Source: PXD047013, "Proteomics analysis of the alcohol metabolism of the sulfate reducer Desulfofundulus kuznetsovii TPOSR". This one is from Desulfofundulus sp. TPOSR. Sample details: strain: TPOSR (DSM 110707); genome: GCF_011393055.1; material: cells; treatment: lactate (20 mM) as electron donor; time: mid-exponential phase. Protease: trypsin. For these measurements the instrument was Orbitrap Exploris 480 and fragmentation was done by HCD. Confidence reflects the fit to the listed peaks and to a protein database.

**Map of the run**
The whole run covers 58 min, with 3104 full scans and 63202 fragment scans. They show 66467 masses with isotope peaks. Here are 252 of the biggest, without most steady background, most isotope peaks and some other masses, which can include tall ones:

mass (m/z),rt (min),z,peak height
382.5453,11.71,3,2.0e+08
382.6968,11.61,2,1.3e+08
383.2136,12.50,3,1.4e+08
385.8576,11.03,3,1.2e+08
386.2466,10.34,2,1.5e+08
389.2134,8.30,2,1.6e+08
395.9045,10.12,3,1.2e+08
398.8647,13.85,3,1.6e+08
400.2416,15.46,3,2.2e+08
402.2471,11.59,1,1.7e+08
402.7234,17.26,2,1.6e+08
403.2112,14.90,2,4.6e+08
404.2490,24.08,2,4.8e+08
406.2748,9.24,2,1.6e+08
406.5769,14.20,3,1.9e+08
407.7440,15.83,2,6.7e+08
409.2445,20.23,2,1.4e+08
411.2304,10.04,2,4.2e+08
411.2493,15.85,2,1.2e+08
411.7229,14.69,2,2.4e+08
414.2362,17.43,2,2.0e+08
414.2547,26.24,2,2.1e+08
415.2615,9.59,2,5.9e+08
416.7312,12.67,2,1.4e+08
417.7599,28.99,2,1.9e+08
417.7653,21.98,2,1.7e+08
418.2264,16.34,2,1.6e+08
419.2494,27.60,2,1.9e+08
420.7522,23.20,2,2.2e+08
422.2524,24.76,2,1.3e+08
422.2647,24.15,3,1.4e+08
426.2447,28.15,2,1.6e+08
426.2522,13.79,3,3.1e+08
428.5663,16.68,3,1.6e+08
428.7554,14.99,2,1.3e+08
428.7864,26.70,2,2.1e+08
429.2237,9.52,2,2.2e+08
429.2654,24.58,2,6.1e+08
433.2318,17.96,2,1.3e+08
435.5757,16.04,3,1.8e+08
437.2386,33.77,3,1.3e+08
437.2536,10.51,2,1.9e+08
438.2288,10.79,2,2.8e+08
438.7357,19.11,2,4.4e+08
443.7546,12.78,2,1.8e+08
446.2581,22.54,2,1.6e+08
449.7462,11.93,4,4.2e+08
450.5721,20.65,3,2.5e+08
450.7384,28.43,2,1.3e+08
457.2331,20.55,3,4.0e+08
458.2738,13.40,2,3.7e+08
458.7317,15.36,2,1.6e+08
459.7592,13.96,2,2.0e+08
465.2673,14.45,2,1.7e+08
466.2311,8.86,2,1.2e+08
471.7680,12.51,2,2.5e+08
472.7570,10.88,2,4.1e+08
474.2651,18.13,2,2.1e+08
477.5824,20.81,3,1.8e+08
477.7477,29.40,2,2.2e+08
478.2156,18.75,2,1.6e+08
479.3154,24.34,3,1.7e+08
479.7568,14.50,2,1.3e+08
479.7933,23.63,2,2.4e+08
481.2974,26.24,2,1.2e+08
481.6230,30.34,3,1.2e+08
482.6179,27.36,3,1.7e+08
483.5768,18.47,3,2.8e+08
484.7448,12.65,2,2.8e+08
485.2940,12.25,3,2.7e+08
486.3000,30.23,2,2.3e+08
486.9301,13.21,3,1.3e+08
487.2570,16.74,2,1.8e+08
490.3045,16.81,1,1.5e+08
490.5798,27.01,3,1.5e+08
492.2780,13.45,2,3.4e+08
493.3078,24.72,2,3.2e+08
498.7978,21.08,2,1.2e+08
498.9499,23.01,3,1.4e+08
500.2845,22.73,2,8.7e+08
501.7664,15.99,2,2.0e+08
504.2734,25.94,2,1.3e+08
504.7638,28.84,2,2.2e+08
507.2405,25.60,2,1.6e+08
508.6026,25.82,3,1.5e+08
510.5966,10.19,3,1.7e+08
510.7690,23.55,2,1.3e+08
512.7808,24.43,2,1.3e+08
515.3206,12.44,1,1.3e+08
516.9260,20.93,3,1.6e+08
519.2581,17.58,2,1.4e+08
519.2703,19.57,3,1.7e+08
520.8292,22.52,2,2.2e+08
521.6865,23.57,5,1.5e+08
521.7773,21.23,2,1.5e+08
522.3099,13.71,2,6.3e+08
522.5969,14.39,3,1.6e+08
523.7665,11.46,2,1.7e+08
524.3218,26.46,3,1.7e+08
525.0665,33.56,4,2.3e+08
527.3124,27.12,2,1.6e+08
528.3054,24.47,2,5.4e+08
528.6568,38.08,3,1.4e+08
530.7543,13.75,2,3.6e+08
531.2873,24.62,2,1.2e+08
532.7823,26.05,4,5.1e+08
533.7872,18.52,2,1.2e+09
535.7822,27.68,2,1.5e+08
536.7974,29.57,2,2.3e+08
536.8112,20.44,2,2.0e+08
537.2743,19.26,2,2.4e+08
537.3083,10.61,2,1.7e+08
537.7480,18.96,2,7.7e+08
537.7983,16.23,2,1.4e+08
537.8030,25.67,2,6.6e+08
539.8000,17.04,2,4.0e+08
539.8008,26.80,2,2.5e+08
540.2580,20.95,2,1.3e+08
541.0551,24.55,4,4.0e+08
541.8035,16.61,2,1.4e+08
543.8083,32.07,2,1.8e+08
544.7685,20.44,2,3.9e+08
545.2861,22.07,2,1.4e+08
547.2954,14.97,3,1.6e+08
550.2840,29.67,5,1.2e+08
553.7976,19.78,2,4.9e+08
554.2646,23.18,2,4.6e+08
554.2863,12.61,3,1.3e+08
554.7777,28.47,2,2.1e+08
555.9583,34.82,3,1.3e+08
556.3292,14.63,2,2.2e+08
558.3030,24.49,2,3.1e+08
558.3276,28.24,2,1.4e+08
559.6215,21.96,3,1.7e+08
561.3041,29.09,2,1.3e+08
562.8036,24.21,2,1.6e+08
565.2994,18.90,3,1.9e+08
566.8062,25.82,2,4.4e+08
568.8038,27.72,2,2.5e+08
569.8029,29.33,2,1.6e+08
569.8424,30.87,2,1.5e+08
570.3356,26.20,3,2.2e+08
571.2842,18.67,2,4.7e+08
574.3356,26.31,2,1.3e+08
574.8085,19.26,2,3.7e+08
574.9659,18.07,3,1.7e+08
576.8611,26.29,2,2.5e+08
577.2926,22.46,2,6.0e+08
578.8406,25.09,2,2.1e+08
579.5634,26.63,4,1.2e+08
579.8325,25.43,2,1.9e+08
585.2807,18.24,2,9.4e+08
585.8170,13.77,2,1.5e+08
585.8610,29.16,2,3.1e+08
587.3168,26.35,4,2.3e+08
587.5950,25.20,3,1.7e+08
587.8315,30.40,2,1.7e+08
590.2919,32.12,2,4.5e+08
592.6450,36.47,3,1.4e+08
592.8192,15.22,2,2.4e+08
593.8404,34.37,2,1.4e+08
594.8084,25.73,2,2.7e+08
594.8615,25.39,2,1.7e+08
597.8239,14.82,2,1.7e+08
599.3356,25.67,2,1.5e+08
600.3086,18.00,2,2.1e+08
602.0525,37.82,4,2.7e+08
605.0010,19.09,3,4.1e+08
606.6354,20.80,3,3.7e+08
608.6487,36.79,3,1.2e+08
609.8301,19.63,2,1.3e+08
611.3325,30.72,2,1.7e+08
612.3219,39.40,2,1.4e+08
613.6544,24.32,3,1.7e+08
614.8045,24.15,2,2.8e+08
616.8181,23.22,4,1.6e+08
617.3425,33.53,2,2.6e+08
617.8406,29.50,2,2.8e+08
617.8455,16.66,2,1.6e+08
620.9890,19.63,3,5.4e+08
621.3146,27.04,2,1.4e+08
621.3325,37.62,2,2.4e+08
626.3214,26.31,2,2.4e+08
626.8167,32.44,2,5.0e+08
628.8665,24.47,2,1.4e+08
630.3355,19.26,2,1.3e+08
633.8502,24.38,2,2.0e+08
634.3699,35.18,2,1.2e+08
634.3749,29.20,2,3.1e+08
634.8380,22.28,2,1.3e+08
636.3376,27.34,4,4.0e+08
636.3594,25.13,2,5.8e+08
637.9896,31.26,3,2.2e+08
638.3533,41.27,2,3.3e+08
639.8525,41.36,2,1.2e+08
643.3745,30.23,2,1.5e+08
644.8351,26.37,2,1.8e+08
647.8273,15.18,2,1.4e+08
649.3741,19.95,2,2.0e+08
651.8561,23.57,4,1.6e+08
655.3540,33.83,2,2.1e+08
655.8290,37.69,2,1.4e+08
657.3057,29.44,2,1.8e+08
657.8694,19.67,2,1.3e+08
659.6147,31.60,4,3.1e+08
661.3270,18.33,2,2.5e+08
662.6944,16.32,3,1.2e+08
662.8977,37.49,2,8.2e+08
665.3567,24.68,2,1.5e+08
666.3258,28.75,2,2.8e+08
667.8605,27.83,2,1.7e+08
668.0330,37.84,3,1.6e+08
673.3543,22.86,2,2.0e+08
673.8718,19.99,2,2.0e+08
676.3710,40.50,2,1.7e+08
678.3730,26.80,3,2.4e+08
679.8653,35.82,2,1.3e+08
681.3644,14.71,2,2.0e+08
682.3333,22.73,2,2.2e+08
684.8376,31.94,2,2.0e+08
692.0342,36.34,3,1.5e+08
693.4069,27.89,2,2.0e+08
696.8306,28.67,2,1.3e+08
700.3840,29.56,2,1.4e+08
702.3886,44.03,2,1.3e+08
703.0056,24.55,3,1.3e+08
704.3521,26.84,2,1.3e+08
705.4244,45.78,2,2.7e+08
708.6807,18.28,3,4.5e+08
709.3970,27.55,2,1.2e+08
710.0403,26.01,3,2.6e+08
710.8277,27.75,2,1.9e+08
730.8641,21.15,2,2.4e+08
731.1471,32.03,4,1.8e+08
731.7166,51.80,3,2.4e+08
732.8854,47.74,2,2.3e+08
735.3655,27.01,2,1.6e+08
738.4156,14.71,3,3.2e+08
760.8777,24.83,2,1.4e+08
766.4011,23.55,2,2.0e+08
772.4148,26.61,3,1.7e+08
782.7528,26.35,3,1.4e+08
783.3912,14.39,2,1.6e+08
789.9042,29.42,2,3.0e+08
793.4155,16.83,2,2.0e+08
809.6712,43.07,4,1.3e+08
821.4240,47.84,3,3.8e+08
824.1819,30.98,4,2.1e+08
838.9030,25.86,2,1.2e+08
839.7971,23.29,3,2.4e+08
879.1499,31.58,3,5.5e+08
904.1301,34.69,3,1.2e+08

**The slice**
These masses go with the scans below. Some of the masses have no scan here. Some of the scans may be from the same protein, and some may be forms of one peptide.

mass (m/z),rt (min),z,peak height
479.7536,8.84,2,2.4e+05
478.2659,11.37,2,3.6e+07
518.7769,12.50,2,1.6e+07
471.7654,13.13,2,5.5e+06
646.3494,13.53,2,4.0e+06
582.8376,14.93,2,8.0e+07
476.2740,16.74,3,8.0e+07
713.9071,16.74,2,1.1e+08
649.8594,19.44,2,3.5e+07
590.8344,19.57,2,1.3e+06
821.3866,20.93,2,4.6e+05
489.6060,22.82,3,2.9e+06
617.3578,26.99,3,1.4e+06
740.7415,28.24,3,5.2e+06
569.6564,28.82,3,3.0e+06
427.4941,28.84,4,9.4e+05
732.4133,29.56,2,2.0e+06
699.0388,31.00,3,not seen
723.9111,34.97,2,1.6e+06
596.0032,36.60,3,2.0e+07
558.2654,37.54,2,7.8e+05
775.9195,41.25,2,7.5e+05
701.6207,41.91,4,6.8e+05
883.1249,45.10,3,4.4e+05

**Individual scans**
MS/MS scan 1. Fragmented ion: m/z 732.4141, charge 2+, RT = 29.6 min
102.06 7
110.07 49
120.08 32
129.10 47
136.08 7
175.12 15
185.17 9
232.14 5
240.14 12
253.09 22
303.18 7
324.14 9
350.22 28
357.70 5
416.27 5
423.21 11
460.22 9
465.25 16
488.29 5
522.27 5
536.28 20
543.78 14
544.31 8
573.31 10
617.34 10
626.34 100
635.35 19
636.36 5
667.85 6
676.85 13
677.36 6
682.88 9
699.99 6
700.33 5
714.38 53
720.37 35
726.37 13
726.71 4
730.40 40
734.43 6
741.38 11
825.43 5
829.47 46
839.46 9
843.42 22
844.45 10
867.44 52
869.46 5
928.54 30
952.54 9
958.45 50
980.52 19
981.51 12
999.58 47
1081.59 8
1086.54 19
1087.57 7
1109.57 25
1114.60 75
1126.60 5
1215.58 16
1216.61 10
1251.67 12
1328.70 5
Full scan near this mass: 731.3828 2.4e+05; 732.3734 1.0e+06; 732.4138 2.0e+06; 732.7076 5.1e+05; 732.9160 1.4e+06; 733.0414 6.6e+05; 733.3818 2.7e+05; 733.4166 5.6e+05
Putative peptide: VLHDAVVWQLAGR
ID confidence: 99%
Protein: Large ribosomal subunit protein uL4 (rplD, A0A1M6G7V7, Desulfofundulus thermosubterraneus)
Fragment annotation: 175.12 [y1], 232.14 [y2], 303.18 [y3], 416.27 [y4], 544.31 [y5], 730.40 [y6], 829.47 [y7], 928.54 [y8], 999.58 [y9], 1114.60 [y10], 1251.67 [y11], 626.34 [y11(2+)], 682.88 [y12(2+)], 350.22 [b3], 465.25 [b4], 536.28 [b5], 635.35 [b6], 734.43 [b7], 617.34 [b6-H2O], 636.36 [b12-H2O(2+)], 185.17 [a2], 253.09 [internal HD], 110.07 [imm. H]

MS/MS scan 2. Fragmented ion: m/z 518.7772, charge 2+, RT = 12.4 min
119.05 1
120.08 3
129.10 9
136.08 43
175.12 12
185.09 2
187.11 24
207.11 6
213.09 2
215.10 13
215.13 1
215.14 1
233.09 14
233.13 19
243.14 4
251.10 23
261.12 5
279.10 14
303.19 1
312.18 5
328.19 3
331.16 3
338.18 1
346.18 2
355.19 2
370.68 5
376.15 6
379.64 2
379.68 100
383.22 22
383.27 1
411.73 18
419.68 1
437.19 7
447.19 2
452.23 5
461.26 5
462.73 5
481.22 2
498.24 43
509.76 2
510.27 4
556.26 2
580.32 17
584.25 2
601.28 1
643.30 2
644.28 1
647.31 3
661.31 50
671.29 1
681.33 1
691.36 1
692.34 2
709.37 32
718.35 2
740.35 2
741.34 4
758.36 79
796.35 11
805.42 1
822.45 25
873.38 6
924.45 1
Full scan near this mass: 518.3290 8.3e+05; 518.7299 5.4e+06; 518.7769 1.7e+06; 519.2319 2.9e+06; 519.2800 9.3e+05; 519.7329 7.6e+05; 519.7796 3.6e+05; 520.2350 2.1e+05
Putative peptide: DVIEKNYR
ID confidence: 99%
Protein: Small ribosomal subunit protein uS13 (rpsM, A0A1M6GA40, Desulfofundulus thermosubterraneus)
Fragment annotation: 175.12 [y1], 338.18 [y2], 452.23 [y3], 580.32 [y4], 709.37 [y5], 355.19 [y5(2+)], 822.45 [y6], 411.73 [y6(2+)], 461.26 [y7(2+)], 215.10 [b2], 328.19 [b3], 691.36 [y5-H2O], 692.34 [y5-NH3], 346.18 [y5-H2O(2+)], 805.42 [y6-NH3], 187.11 [a2], 136.08 [imm. Y]

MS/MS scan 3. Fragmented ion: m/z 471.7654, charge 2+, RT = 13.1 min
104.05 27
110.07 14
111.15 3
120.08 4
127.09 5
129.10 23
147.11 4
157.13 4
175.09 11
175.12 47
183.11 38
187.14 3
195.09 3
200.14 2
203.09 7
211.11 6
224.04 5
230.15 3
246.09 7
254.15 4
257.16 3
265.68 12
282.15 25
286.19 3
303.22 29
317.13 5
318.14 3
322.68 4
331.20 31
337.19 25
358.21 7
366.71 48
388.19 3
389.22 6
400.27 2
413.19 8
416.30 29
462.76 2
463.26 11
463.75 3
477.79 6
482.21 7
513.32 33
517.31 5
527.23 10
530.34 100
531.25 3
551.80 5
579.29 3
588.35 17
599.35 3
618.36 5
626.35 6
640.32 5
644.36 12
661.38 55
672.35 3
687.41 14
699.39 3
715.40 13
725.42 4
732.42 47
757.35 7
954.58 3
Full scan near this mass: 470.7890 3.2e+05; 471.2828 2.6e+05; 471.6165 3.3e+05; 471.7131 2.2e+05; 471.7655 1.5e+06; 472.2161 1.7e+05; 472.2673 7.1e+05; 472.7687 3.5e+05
Putative peptide: [Glu->pyro-Glu]-EVAMNIKR
ID confidence: 75%
Protein: Small ribosomal subunit protein uS13 (rpsM, A0A1M6GA40, Desulfofundulus thermosubterraneus), if the peptide is right
Fragment annotation: 175.12 [y1], 303.22 [y2], 416.30 [y3], 530.34 [y4], 265.68 [y4(2+)], 661.38 [y5], 331.20 [y5(2+)], 732.42 [y6], 366.71 [y6(2+)], 211.11 [b2], 282.15 [b3], 413.19 [b4], 527.23 [b5], 640.32 [b6], 286.19 [y2-NH3], 513.32 [y4-NH3], 257.16 [y4-NH3(2+)], 644.36 [y5-NH3], 322.68 [y5-NH3(2+)], 715.40 [y6-NH3], 183.11 [a2], 254.15 [a3], 462.76 [precursor-H2O(2+)], 463.26 [precursor-NH3(2+)], 175.09 [internal AM-CO], 203.09 [internal AM], 246.09 [internal MN], 317.13 [internal AMN], 104.05 [imm. M]

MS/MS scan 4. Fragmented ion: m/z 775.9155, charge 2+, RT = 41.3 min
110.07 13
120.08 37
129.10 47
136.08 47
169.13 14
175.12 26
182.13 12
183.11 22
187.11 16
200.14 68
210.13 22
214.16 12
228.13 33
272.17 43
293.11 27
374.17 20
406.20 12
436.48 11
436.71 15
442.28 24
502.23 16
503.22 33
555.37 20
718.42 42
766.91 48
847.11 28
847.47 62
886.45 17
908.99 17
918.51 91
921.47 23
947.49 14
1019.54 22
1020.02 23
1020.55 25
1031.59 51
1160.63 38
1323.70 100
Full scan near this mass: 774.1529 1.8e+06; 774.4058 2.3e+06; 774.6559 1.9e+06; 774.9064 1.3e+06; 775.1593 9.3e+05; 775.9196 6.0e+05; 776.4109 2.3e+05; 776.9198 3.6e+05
Putative peptide: QVYELAEYLGIPR
ID confidence: 99%
Protein: NH(3)-dependent NAD(+) synthetase (nadE, A0A1M6H6M7, Desulfofundulus thermosubterraneus)
Fragment annotation: 175.12 [y1], 272.17 [y2], 442.28 [y4], 555.37 [y5], 718.42 [y6], 847.47 [y7], 918.51 [y8], 1031.59 [y9], 1160.63 [y10], 1323.70 [y11], 228.13 [b2], 210.13 [b2-H2O], 374.17 [b3-NH3], 502.23 [b4-H2O], 503.22 [b4-NH3], 200.14 [a2], 766.91 [precursor-H2O(2+)], 293.11 [internal YE], 406.20 [internal YEL], 136.08 [imm. Y]

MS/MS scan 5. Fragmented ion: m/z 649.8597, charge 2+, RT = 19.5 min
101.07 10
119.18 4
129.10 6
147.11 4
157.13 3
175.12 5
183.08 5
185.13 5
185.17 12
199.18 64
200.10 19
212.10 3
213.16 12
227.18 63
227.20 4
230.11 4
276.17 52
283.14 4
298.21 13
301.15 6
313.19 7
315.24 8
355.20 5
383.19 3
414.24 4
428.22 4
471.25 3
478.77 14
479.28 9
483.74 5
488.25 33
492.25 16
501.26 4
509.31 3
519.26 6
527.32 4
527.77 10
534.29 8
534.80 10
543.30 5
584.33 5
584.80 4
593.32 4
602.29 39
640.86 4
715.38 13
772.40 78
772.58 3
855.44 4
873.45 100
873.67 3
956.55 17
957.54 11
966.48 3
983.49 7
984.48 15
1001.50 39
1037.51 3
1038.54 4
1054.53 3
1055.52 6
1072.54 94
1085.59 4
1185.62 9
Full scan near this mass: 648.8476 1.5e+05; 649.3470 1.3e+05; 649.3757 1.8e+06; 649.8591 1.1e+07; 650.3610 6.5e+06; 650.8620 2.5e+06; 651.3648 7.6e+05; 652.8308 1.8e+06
Putative peptide: ILAQTGINPDTR
ID confidence: 99%
Protein: Small ribosomal subunit protein uS13 (rpsM, A0A1M6GA40, Desulfofundulus thermosubterraneus)
Fragment annotation: 175.12 [y1], 276.17 [y2], 488.25 [y4], 602.29 [y5], 715.38 [y6], 772.40 [y7], 873.45 [y8], 1001.50 [y9], 501.26 [y9(2+)], 1072.54 [y10], 1185.62 [y11], 593.32 [y11(2+)], 227.18 [b2], 298.21 [b3], 527.32 [b5], 855.44 [y8-H2O], 428.22 [y8-H2O(2+)], 983.49 [y9-H2O], 984.48 [y9-NH3], 492.25 [y9-H2O(2+)], 1054.53 [y10-H2O], 1055.52 [y10-NH3], 527.77 [y10-H2O(2+)], 584.80 [y11-NH3(2+)], 509.31 [b5-H2O], 199.18 [a2], 640.86 [precursor-H2O(2+)], 157.13 [internal LA-CO], 185.13 [internal LA], 200.10 [internal AQ], 212.10 [internal NP], 230.11 [internal QT], 283.14 [internal AQT-H2O], 301.15 [internal AQT], 313.19 [internal LAQ], 414.24 [internal LAQT], 101.07 [imm. Q]

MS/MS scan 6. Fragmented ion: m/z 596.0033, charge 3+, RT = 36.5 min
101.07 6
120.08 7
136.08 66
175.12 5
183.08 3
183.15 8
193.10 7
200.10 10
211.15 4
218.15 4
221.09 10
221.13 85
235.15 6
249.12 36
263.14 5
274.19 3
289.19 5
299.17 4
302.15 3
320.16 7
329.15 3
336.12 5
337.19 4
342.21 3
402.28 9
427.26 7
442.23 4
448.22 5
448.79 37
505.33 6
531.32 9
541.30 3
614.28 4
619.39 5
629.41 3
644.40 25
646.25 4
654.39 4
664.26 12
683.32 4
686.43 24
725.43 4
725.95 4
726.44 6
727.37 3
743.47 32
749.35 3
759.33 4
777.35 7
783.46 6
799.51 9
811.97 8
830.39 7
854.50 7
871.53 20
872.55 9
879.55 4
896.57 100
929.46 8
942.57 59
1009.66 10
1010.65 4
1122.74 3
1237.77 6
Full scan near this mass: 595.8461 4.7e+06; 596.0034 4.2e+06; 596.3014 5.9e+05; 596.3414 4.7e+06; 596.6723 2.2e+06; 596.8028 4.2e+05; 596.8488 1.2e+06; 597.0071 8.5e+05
Putative peptide: YGDGGVDLLPIGNLVKR
ID confidence: 99%
Protein: NH(3)-dependent NAD(+) synthetase (nadE, A0A1M6H6M7, Desulfofundulus thermosubterraneus)
Fragment annotation: 175.12 [y1], 629.41 [y5], 686.43 [y6], 799.51 [y7], 896.57 [y8], 448.79 [y8(2+)], 1009.66 [y9], 505.33 [y9(2+)], 1122.74 [y10], 1237.77 [y11], 619.39 [y11(2+)], 725.95 [y14(2+)], 783.46 [y15(2+)], 811.97 [y16(2+)], 221.09 [b2], 336.12 [b3], 664.26 [b7], 777.35 [b8], 879.55 [y8-NH3], 646.25 [b7-H2O], 759.33 [b8-H2O], 193.10 [a2], 749.35 [a8], 183.15 [internal LP-CO], 211.15 [internal LP], 329.15 [internal DGGV], 342.21 [internal DLL], 136.08 [imm. Y], 726.44 [y14(2+) isotope]

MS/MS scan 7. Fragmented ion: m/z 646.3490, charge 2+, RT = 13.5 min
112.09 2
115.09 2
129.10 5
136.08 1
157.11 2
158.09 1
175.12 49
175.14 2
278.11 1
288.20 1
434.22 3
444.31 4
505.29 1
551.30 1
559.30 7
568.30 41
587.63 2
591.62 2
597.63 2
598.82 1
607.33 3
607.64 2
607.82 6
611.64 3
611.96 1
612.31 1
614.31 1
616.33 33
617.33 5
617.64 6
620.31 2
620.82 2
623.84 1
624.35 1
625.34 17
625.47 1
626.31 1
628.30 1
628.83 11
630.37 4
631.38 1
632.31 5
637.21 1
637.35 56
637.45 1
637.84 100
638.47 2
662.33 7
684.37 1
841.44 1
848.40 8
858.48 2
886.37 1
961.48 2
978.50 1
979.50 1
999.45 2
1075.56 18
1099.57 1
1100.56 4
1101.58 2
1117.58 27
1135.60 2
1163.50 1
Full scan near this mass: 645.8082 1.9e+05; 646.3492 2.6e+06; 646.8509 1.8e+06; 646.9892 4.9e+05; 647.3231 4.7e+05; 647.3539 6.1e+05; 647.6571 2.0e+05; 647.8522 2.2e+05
Putative peptide: unassigned

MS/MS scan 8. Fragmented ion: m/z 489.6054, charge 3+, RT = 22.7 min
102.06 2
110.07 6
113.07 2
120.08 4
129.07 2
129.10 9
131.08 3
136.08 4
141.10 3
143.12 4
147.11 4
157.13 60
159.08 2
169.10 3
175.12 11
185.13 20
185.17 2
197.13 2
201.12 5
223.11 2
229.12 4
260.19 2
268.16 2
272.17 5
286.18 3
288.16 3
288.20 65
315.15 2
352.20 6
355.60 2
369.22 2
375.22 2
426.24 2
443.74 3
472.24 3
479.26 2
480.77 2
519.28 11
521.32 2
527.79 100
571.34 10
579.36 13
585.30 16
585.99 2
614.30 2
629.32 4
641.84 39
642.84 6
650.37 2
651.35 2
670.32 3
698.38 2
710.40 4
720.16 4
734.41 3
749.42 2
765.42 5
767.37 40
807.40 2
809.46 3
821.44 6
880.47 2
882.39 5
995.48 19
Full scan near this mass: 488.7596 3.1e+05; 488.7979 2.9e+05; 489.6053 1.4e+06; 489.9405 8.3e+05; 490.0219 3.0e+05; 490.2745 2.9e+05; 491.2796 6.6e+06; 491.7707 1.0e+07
Putative peptide: AILDPATRPEDLR
ID confidence: 99%
Protein: Riboflavin biosynthesis protein RibBA (ribBA, A0A1M6KFX9, Desulfofundulus thermosubterraneus)
Fragment annotation: 175.12 [y1], 288.20 [y2], 629.32 [y5], 443.74 [y7(2+)], 479.26 [y8(2+)], 527.79 [y9(2+)], 585.30 [y10(2+)], 641.84 [y11(2+)], 698.38 [y12(2+)], 185.13 [b2], 519.28 [y9-NH3(2+)], 157.13 [a2], 141.10 [internal PA-CO], 169.10 [internal PA], 201.12 [internal LD-CO], 229.12 [internal LD], 426.24 [internal PATR], 102.06 [imm. E]

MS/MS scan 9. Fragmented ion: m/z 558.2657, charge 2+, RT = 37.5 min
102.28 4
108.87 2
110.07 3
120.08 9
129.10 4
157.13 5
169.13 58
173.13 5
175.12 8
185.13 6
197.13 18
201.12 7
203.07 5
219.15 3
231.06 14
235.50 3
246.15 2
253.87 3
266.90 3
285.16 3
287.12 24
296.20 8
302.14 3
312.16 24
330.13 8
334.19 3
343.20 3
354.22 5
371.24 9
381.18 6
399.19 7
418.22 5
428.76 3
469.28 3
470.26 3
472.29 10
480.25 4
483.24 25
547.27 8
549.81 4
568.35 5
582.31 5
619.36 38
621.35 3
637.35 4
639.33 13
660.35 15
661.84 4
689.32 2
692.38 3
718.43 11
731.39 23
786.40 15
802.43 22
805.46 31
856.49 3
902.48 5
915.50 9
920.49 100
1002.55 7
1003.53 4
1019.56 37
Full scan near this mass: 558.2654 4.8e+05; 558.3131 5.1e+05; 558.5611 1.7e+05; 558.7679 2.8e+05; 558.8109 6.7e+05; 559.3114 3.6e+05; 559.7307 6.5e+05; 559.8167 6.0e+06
Putative peptide: DDVFGVPVHM
ID confidence: 99%
Protein: Large ribosomal subunit protein uL4 (rplD, A0A1M6G7V7, Desulfofundulus thermosubterraneus)
Fragment annotation: 287.12 [y2], 483.24 [y4], 582.31 [y5], 639.33 [y6], 786.40 [y7], 231.06 [b2], 330.13 [b3], 203.07 [a2], 302.14 [a3], 110.07 [imm. H], 120.08 [imm. F]

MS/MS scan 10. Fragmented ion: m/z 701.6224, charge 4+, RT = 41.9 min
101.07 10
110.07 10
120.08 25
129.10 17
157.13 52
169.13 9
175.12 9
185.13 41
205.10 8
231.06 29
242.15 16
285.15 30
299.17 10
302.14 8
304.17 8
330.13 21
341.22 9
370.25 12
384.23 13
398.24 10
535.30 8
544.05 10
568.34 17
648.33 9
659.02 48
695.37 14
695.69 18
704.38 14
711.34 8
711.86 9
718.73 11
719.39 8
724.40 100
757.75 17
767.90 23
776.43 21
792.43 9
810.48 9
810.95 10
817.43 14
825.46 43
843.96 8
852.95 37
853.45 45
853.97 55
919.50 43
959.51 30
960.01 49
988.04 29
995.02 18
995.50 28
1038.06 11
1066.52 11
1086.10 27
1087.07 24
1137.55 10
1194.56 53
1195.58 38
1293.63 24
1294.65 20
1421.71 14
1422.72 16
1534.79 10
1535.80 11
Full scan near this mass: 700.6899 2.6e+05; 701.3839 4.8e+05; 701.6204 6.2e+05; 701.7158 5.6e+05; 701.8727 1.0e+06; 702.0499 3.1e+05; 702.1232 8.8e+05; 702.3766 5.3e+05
Putative peptide: DDVFGVPVHMSVLHDAVVWQLAGRR
ID confidence: 90%
Protein: Large ribosomal subunit protein uL4 (rplD, A0A1M6G7V7, Desulfofundulus thermosubterraneus)
Fragment annotation: 175.12 [y1], 704.38 [y12(2+)], 810.48 [y14(2+)], 853.97 [y15(2+)], 919.50 [y16(2+)], 988.04 [y17(2+)], 659.02 [y17(3+)], 1086.10 [y19(2+)], 724.40 [y19(3+)], 776.43 [y21(3+)], 825.46 [y22(3+)], 231.06 [b2], 330.13 [b3], 695.37 [y12-H2O(2+)], 302.14 [a3], 304.17 [internal VFG], 101.07 [imm. Q], 110.07 [imm. H], 120.08 [imm. F]
Probably co-isolated: LAGGVAVIQVGAATETEMKEK (3+), giving 185.13 [b2], 242.15 [b3], 299.17 [b4], 398.24 [b5], 568.34 [b7], 1066.52 [y9], 1137.55 [y10], 1421.71 [y13], 1534.79 [y14]

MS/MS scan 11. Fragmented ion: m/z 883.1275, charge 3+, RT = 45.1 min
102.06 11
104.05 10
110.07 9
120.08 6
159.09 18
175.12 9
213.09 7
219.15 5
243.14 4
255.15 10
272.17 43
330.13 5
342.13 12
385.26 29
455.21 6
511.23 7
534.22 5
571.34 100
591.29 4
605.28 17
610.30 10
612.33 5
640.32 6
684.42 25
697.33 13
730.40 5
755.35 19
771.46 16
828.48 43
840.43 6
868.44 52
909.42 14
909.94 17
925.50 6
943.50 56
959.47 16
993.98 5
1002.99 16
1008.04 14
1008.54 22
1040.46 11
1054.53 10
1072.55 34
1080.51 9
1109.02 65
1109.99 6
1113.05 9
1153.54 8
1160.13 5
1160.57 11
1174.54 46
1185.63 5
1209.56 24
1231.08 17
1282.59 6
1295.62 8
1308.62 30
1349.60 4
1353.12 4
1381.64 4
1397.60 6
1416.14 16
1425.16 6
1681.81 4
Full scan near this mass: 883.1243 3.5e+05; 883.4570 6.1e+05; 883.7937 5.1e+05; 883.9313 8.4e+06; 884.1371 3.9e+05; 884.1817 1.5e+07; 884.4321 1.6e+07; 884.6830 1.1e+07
Relative to scan 10, the neutral mass is about 156.10 Da lighter. Recurring here: that scan's b3 and y1. Shifted by that mass, divided by the ion's charge: scan 10's y19(2+) to 1008.04 (y18(2+) here).
Putative peptide: DDVFGVPVHMSVLHDAVVWQLAGR
ID confidence: 90%
Protein: Large ribosomal subunit protein uL4 (rplD, A0A1M6G7V7, Desulfofundulus thermosubterraneus)
Fragment annotation: 175.12 [y1], 730.40 [y6], 1008.04 [y18(2+)], 330.13 [b3], 534.22 [b5], 104.05 [imm. M], 110.07 [imm. H], 120.08 [imm. F], 159.09 [imm. W], 1008.54 [y18(2+) isotope]

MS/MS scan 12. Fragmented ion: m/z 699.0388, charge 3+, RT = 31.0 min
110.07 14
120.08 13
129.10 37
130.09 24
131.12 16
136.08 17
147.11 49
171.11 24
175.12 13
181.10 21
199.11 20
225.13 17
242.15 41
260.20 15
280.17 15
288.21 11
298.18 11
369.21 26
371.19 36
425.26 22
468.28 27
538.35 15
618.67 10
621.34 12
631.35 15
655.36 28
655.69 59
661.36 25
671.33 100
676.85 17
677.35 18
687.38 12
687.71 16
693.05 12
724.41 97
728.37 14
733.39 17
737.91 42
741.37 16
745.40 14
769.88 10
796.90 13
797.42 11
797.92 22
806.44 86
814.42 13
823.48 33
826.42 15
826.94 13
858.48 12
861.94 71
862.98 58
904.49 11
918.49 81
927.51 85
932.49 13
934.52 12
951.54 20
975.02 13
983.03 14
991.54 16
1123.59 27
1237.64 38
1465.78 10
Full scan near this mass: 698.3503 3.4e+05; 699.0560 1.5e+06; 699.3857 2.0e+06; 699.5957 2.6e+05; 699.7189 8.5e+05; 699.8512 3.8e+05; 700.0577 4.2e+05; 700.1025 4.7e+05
Putative peptide: PTVAVYNINGDQVGEIHLR
ID confidence: 99%
Protein: Large ribosomal subunit protein uL4 (rplD, A0A1M6G7V7, Desulfofundulus thermosubterraneus)
Fragment annotation: 175.12 [y1], 288.21 [y2], 425.26 [y3], 538.35 [y4], 724.41 [y6], 823.48 [y7], 951.54 [y8], 1123.59 [y10], 1237.64 [y11], 814.42 [y14(2+)], 199.11 [b2], 298.18 [b3], 369.21 [b4], 468.28 [b5], 631.35 [b6], 745.40 [b7], 858.48 [b8], 934.52 [y8-NH3], 181.10 [b2-H2O], 280.17 [b3-H2O], 728.37 [b7-NH3], 171.11 [a2], 110.07 [imm. H], 136.08 [imm. Y]

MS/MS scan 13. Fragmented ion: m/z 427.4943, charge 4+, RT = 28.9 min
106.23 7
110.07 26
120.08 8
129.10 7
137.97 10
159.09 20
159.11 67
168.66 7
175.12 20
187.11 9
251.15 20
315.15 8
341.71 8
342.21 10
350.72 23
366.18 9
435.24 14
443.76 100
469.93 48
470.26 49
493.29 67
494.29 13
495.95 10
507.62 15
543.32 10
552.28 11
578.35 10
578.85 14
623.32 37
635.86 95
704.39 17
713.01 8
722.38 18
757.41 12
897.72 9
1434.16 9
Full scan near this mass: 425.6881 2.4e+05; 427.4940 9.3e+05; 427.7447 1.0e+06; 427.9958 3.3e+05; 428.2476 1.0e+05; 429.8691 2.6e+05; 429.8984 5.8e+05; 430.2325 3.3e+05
Putative peptide: SVLHDAVVWQLAGRR
ID confidence: 99%
Protein: Large ribosomal subunit protein uL4 (rplD, A0A1M6G7V7, Desulfofundulus thermosubterraneus)
Fragment annotation: 175.12 [y1], 350.72 [y6(2+)], 443.76 [y7(2+)], 493.29 [y8(2+)], 578.35 [y10(2+)], 635.86 [y11(2+)], 704.39 [y12(2+)], 469.93 [y12(3+)], 507.62 [y13(3+)], 187.11 [b2], 552.28 [b5], 623.32 [b6], 722.38 [b7], 342.21 [y6-NH3(2+)], 435.24 [y7-NH3(2+)], 159.11 [a2], 251.15 [internal LH], 366.18 [internal LHD], 110.07 [imm. H], 159.09 [imm. W], 470.26 [y12(3+) isotope], 578.85 [y10(2+) isotope]

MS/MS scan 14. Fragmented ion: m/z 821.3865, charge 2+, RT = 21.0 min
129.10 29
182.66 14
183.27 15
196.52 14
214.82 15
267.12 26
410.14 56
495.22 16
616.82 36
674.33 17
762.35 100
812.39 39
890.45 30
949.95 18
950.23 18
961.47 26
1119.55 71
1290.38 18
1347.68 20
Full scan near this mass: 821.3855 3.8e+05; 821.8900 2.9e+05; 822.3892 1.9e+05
Putative peptide: YMDIGTAKPTMEER
ID confidence: 90%
Protein: tRNA dimethylallyltransferase (miaA, A0A1M6BMI8, Desulfofundulus thermosubterraneus)
Fragment annotation: 762.35 [y6], 890.45 [y7], 961.47 [y8], 1119.55 [y10], 616.82 [y11(2+)], 1347.68 [y12], 674.33 [y12(2+)], 410.14 [b3], 267.12 [a2], 812.39 [precursor-H2O(2+)]

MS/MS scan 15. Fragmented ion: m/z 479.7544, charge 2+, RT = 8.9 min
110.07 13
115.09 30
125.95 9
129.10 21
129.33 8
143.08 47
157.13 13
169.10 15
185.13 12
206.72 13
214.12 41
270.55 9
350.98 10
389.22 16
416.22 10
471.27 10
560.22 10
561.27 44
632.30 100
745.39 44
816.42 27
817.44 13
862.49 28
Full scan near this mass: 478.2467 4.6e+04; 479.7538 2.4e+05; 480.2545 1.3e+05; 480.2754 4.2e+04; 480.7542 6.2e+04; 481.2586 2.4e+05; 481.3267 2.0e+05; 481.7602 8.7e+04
Putative peptide: AAALAGDGGQK
ID confidence: 99%
Protein: histidine kinase (SAMN02745219_01007, A0A1M6DUX4, Desulfofundulus thermosubterraneus)
Fragment annotation: 389.22 [y4], 561.27 [y6], 632.30 [y7], 745.39 [y8], 816.42 [y9], 143.08 [b2], 214.12 [b3], 129.10 [y1-H2O], 115.09 [a2], 157.13 [internal AL-CO], 185.13 [internal AL]

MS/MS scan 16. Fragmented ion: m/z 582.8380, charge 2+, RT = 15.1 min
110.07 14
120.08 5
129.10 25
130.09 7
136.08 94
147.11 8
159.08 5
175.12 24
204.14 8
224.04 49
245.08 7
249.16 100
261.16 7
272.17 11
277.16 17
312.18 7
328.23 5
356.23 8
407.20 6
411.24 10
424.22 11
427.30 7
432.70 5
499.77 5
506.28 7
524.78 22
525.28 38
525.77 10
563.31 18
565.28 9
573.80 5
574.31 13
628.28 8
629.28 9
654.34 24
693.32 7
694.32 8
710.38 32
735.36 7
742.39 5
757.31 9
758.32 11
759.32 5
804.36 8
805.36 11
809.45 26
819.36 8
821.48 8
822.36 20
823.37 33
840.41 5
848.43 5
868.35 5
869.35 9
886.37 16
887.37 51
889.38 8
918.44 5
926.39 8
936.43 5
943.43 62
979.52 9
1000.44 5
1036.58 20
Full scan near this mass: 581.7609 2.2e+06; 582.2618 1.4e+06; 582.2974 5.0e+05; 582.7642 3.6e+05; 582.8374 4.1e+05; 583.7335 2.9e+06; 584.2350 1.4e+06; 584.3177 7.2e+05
Putative peptide: KGGIVFGPHPR
ID confidence: 99%
Protein: Large ribosomal subunit protein uL4 (rplD, A0A1M6G7V7, Desulfofundulus thermosubterraneus)
Fragment annotation: 175.12 [y1], 272.17 [y2], 506.28 [y4], 563.31 [y5], 710.38 [y6], 809.45 [y7], 1036.58 [y10], 356.23 [b4], 328.23 [a4], 110.07 [imm. H], 120.08 [imm. F]

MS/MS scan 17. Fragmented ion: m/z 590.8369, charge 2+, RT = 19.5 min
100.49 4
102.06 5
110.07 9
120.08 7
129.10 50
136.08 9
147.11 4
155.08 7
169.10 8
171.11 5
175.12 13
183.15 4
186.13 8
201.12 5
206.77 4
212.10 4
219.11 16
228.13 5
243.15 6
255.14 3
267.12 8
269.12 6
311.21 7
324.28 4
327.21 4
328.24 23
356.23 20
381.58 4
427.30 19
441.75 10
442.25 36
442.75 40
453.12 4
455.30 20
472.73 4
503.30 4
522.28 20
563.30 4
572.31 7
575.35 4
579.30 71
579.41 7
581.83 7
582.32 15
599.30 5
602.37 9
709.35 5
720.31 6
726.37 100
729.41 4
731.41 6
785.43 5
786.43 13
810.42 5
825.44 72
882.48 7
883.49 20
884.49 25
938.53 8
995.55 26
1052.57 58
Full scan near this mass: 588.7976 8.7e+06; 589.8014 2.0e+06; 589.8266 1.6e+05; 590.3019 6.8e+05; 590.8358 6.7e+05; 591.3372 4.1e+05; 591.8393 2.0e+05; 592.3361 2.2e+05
Against scan 16, this peptide measures about 16.00 Da heavier. The peaks in common include scan 16's b4 and y1. Moved by the same mass: that scan's y4 to 522.28, y5 to 579.30, y6 to 726.37, y7 to 825.44, y10 to 1052.57.
Putative peptide: KGGIVFGPH[Oxidation]PR
ID confidence: 50%
Lower-ranked matches: KGGIVFGP[Oxidation]HPR, probability 20%
The site of the modification is ambiguous.
Protein: Large ribosomal subunit protein uL4 (rplD, A0A1M6G7V7, Desulfofundulus thermosubterraneus), if the peptide is right
Fragment annotation, assuming the first: 175.12 [y1], 522.28 [y4], 579.30 [y5], 726.37 [y6], 825.44 [y7], 938.53 [y8], 995.55 [y9], 1052.57 [y10], 186.13 [b2], 243.15 [b3], 356.23 [b4], 455.30 [b5], 602.37 [b6], 255.14 [y2-NH3], 709.35 [y6-NH3], 169.10 [b2-NH3], 328.24 [a4], 427.30 [a5], 581.83 [precursor-H2O(2+)], 582.32 [precursor-NH3(2+)], 155.08 [internal GP], 171.11 [internal GI], 228.13 [internal GGI], 327.21 [internal GGIV], 110.07 [imm. H], 120.08 [imm. F]

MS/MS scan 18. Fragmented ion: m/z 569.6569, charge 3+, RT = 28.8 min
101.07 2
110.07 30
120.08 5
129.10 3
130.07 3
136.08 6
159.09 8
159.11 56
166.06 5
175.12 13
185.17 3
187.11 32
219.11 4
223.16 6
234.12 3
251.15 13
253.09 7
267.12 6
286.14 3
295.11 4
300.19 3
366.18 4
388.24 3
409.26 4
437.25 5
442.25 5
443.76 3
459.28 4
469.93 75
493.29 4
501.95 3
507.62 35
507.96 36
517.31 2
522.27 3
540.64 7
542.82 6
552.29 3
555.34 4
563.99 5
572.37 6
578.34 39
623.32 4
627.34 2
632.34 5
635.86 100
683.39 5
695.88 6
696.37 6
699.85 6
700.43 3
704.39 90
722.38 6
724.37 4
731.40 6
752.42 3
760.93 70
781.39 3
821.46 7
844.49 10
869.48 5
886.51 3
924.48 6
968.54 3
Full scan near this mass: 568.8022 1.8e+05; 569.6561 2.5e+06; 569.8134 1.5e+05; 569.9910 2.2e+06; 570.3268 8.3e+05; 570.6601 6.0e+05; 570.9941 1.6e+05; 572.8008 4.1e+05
Same neutral mass as scan 13, at another charge and at about the same time. Recurring here: scan 13's y1, y7(2+), y8(2+), y10(2+), y11(2+), y12(2+), y12(3+) and y13(3+).
Putative peptide: SVLHDAVVWQLAGRR
ID confidence: 99%
Protein: Large ribosomal subunit protein uL4 (rplD, A0A1M6G7V7, Desulfofundulus thermosubterraneus)
Fragment annotation: 175.12 [y1], 388.24 [y3], 459.28 [y4], 572.37 [y5], 700.43 [y6], 886.51 [y7], 443.76 [y7(2+)], 493.29 [y8(2+)], 542.82 [y9(2+)], 578.34 [y10(2+)], 635.86 [y11(2+)], 704.39 [y12(2+)], 469.93 [y12(3+)], 760.93 [y13(2+)], 507.62 [y13(3+)], 540.64 [y14(3+)], 187.11 [b2], 300.19 [b3], 437.25 [b4], 552.29 [b5], 623.32 [b6], 722.38 [b7], 821.46 [b8], 442.25 [y4-NH3], 555.34 [y5-NH3], 683.39 [y6-NH3], 869.48 [y7-NH3], 968.54 [y8-NH3], 627.34 [y11-NH3(2+)], 752.42 [y13-NH3(2+)], 159.11 [a2], 409.26 [a4], 563.99 [precursor-NH3(3+)], 223.16 [internal LH-CO], 251.15 [internal LH], 253.09 [internal HD], 286.14 [internal DAV], 366.18 [internal LHD], 101.07 [imm. Q], 110.07 [imm. H], 159.09 [imm. W], 507.96 [y13(3+) isotope]

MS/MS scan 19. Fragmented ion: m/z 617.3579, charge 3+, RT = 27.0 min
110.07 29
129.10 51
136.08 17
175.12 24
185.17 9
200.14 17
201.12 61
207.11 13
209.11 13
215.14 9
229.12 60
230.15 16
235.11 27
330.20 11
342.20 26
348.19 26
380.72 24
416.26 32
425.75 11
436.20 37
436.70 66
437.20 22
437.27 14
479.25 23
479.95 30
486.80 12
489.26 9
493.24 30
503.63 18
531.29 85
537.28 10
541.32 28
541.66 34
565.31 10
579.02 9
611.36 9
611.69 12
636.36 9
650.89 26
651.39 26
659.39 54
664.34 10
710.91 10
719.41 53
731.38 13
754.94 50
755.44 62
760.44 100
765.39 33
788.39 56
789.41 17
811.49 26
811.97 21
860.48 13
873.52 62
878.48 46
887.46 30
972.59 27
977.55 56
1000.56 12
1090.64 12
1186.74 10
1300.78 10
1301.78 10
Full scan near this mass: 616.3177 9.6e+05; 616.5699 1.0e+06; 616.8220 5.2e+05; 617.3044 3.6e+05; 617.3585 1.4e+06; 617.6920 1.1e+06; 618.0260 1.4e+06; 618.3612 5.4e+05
Putative peptide: DLLAHNTLVITKDAVAR
ID confidence: 99%
Protein: Large ribosomal subunit protein uL4 (rplD, A0A1M6G7V7, Desulfofundulus thermosubterraneus)
Fragment annotation: 175.12 [y1], 416.26 [y4], 531.29 [y5], 659.39 [y6], 330.20 [y6(2+)], 760.44 [y7], 380.72 [y7(2+)], 873.52 [y8], 437.27 [y8(2+)], 972.59 [y9], 486.80 [y9(2+)], 1186.74 [y11], 1300.78 [y12], 650.89 [y12(2+)], 719.41 [y13(2+)], 754.94 [y14(2+)], 503.63 [y14(3+)], 811.49 [y15(2+)], 541.32 [y15(3+)], 579.02 [y16(3+)], 229.12 [b2], 342.20 [b3], 664.34 [b6], 765.39 [b7], 878.48 [b8], 977.55 [b9], 1090.64 [b10], 710.91 [y13-NH3(2+)], 860.48 [b8-H2O], 1301.78 [b12-H2O], 651.39 [b12-H2O(2+)], 201.12 [a2], 636.36 [a6], 611.36 [precursor-H2O(3+)], 611.69 [precursor-NH3(3+)], 209.11 [internal AH], 215.14 [internal TL], 230.15 [internal TK], 110.07 [imm. H], 541.66 [y15(3+) isotope], 755.44 [y14(2+) isotope]

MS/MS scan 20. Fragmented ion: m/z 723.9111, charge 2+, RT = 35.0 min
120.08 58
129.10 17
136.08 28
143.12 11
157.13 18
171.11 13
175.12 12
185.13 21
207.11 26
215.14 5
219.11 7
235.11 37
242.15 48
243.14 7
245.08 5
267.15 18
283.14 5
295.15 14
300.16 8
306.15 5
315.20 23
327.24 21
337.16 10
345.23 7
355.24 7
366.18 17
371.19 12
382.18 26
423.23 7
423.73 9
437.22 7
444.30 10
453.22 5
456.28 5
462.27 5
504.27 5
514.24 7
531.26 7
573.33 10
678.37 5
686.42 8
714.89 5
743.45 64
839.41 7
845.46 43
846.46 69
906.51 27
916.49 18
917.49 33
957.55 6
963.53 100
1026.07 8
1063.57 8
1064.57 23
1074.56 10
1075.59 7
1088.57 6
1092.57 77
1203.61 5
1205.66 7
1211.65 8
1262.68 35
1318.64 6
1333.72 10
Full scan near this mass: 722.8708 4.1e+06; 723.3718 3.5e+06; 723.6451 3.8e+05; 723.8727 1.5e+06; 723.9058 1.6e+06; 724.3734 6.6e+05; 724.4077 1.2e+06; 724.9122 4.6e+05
Putative peptide: IAGLEGYGLEVVAR
ID confidence: 90%
Protein: Riboflavin biosynthesis protein RibBA (ribBA, A0A1M6KFX9, Desulfofundulus thermosubterraneus)
Fragment annotation: 175.12 [y1], 345.23 [y3], 444.30 [y4], 573.33 [y5], 686.42 [y6], 743.45 [y7], 906.51 [y8], 963.53 [y9], 1092.57 [y10], 1205.66 [y11], 1262.68 [y12], 1333.72 [y13], 185.13 [b2], 242.15 [b3], 355.24 [b4], 1074.56 [y10-H2O], 157.13 [a2], 327.24 [a4], 143.12 [internal GL-CO], 171.11 [internal GL], 215.14 [internal LE-CO], 243.14 [internal LE], 300.16 [internal GLE], 371.19 [internal AGLE], 136.08 [imm. Y]
Probably co-isolated: YAFFAPANTFPAK (2+), giving 235.11 [b2], 315.20 [y3], 382.18 [b3], 462.27 [y4], 845.46 [y8], 916.49 [y9], 1063.57 [y10]

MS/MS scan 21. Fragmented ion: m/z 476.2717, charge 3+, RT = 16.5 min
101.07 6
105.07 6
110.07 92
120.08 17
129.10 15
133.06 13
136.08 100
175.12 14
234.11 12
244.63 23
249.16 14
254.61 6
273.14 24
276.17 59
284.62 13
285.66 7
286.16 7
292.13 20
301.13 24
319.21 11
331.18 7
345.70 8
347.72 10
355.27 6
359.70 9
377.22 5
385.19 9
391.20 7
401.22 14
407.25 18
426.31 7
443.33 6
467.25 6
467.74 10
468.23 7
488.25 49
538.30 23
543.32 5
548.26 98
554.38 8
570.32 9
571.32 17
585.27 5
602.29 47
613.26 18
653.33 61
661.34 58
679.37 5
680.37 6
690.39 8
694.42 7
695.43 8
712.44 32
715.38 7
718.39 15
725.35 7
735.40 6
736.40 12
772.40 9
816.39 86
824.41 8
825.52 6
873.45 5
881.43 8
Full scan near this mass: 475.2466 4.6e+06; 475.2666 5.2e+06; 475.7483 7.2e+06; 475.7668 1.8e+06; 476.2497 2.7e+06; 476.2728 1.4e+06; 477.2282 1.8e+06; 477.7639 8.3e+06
Against scan 5, this peptide measures about 128.09 Da heavier. The peaks in common include scan 5's y1, y2, y4, y5, y6, y7 and y8. Moved by the same mass: scan 5's b2 to 355.27 (b3 here), b3 to 426.31 (b4 here).
Putative peptide: KILAQTGINPDTR
ID confidence: 90%
Protein: Small ribosomal subunit protein uS13 (rpsM, A0A1M6GA40, Desulfofundulus thermosubterraneus)
Fragment annotation: 175.12 [y1], 276.17 [y2], 391.20 [y3], 488.25 [y4], 244.63 [y4(2+)], 602.29 [y5], 715.38 [y6], 772.40 [y7], 873.45 [y8], 355.27 [b3], 426.31 [b4], 712.44 [b7], 825.52 [b8], 585.27 [y5-NH3], 319.21 [b6-H2O(2+)], 694.42 [b7-H2O], 347.72 [b7-H2O(2+)], 101.07 [imm. Q]

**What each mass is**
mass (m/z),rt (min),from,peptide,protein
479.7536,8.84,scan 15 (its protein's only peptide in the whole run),AAALAGDGGQK,histidine kinase (A0A1M6DUX4) (rests on one peptide)
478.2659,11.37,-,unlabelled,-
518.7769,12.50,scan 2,DVIEKNYR,rpsM
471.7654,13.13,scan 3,[Glu->pyro-Glu]-EVAMNIKR (uncertain),"rpsM, if the peptide is right"
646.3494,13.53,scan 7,unlabelled,-
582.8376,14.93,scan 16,KGGIVFGPHPR,rplD
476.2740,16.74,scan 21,KILAQTGINPDTR,rpsM
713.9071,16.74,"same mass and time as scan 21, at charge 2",KILAQTGINPDTR,rpsM
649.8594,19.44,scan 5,ILAQTGINPDTR,rpsM
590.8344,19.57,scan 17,KGGIVFGPH[Oxidation]PR (uncertain),"rplD, if the peptide is right"
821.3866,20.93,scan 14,YMDIGTAKPTMEER,miaA
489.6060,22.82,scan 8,AILDPATRPEDLR,ribBA
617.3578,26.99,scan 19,DLLAHNTLVITKDAVAR,rplD
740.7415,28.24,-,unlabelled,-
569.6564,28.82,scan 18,SVLHDAVVWQLAGRR,rplD
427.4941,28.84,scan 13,SVLHDAVVWQLAGRR,rplD
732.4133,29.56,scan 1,VLHDAVVWQLAGR,rplD
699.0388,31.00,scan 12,PTVAVYNINGDQVGEIHLR,rplD
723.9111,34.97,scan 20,IAGLEGYGLEVVAR,ribBA
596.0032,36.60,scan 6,YGDGGVDLLPIGNLVKR,nadE
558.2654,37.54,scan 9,DDVFGVPVHM,rplD
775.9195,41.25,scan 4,QVYELAEYLGIPR,nadE
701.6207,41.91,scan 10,DDVFGVPVHMSVLHDAVVWQLAGRR,rplD
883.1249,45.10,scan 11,DDVFGVPVHMSVLHDAVVWQLAGR,rplD

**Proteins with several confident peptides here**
- Scans 1, 9, 10, 11, 12, 13, 16, 18 and 19: 8 peptides of Large ribosomal subunit protein uL4 (rplD, A0A1M6G7V7, Desulfofundulus thermosubterraneus). These scans cover residues 2-45, 85-95 and 185-201 of its 208 residues. Scan 17 may belong here too.
- Scans 2, 5 and 21: 3 peptides of Small ribosomal subunit protein uS13 (rpsM, A0A1M6GA40, Desulfofundulus thermosubterraneus). These scans cover residues 32-44 and 58-65 of its 123 residues. Scan 3 may belong here too.
- Scans 4 and 6: 2 peptides of NH(3)-dependent NAD(+) synthetase (nadE, A0A1M6H6M7, Desulfofundulus thermosubterraneus). These scans cover residues 147-176 of its 240 residues.
- Scans 8 and 20: 2 peptides of Riboflavin biosynthesis protein RibBA (ribBA, A0A1M6KFX9, Desulfofundulus thermosubterraneus). These scans cover residues 111-123 and 359-372 of its 405 residues.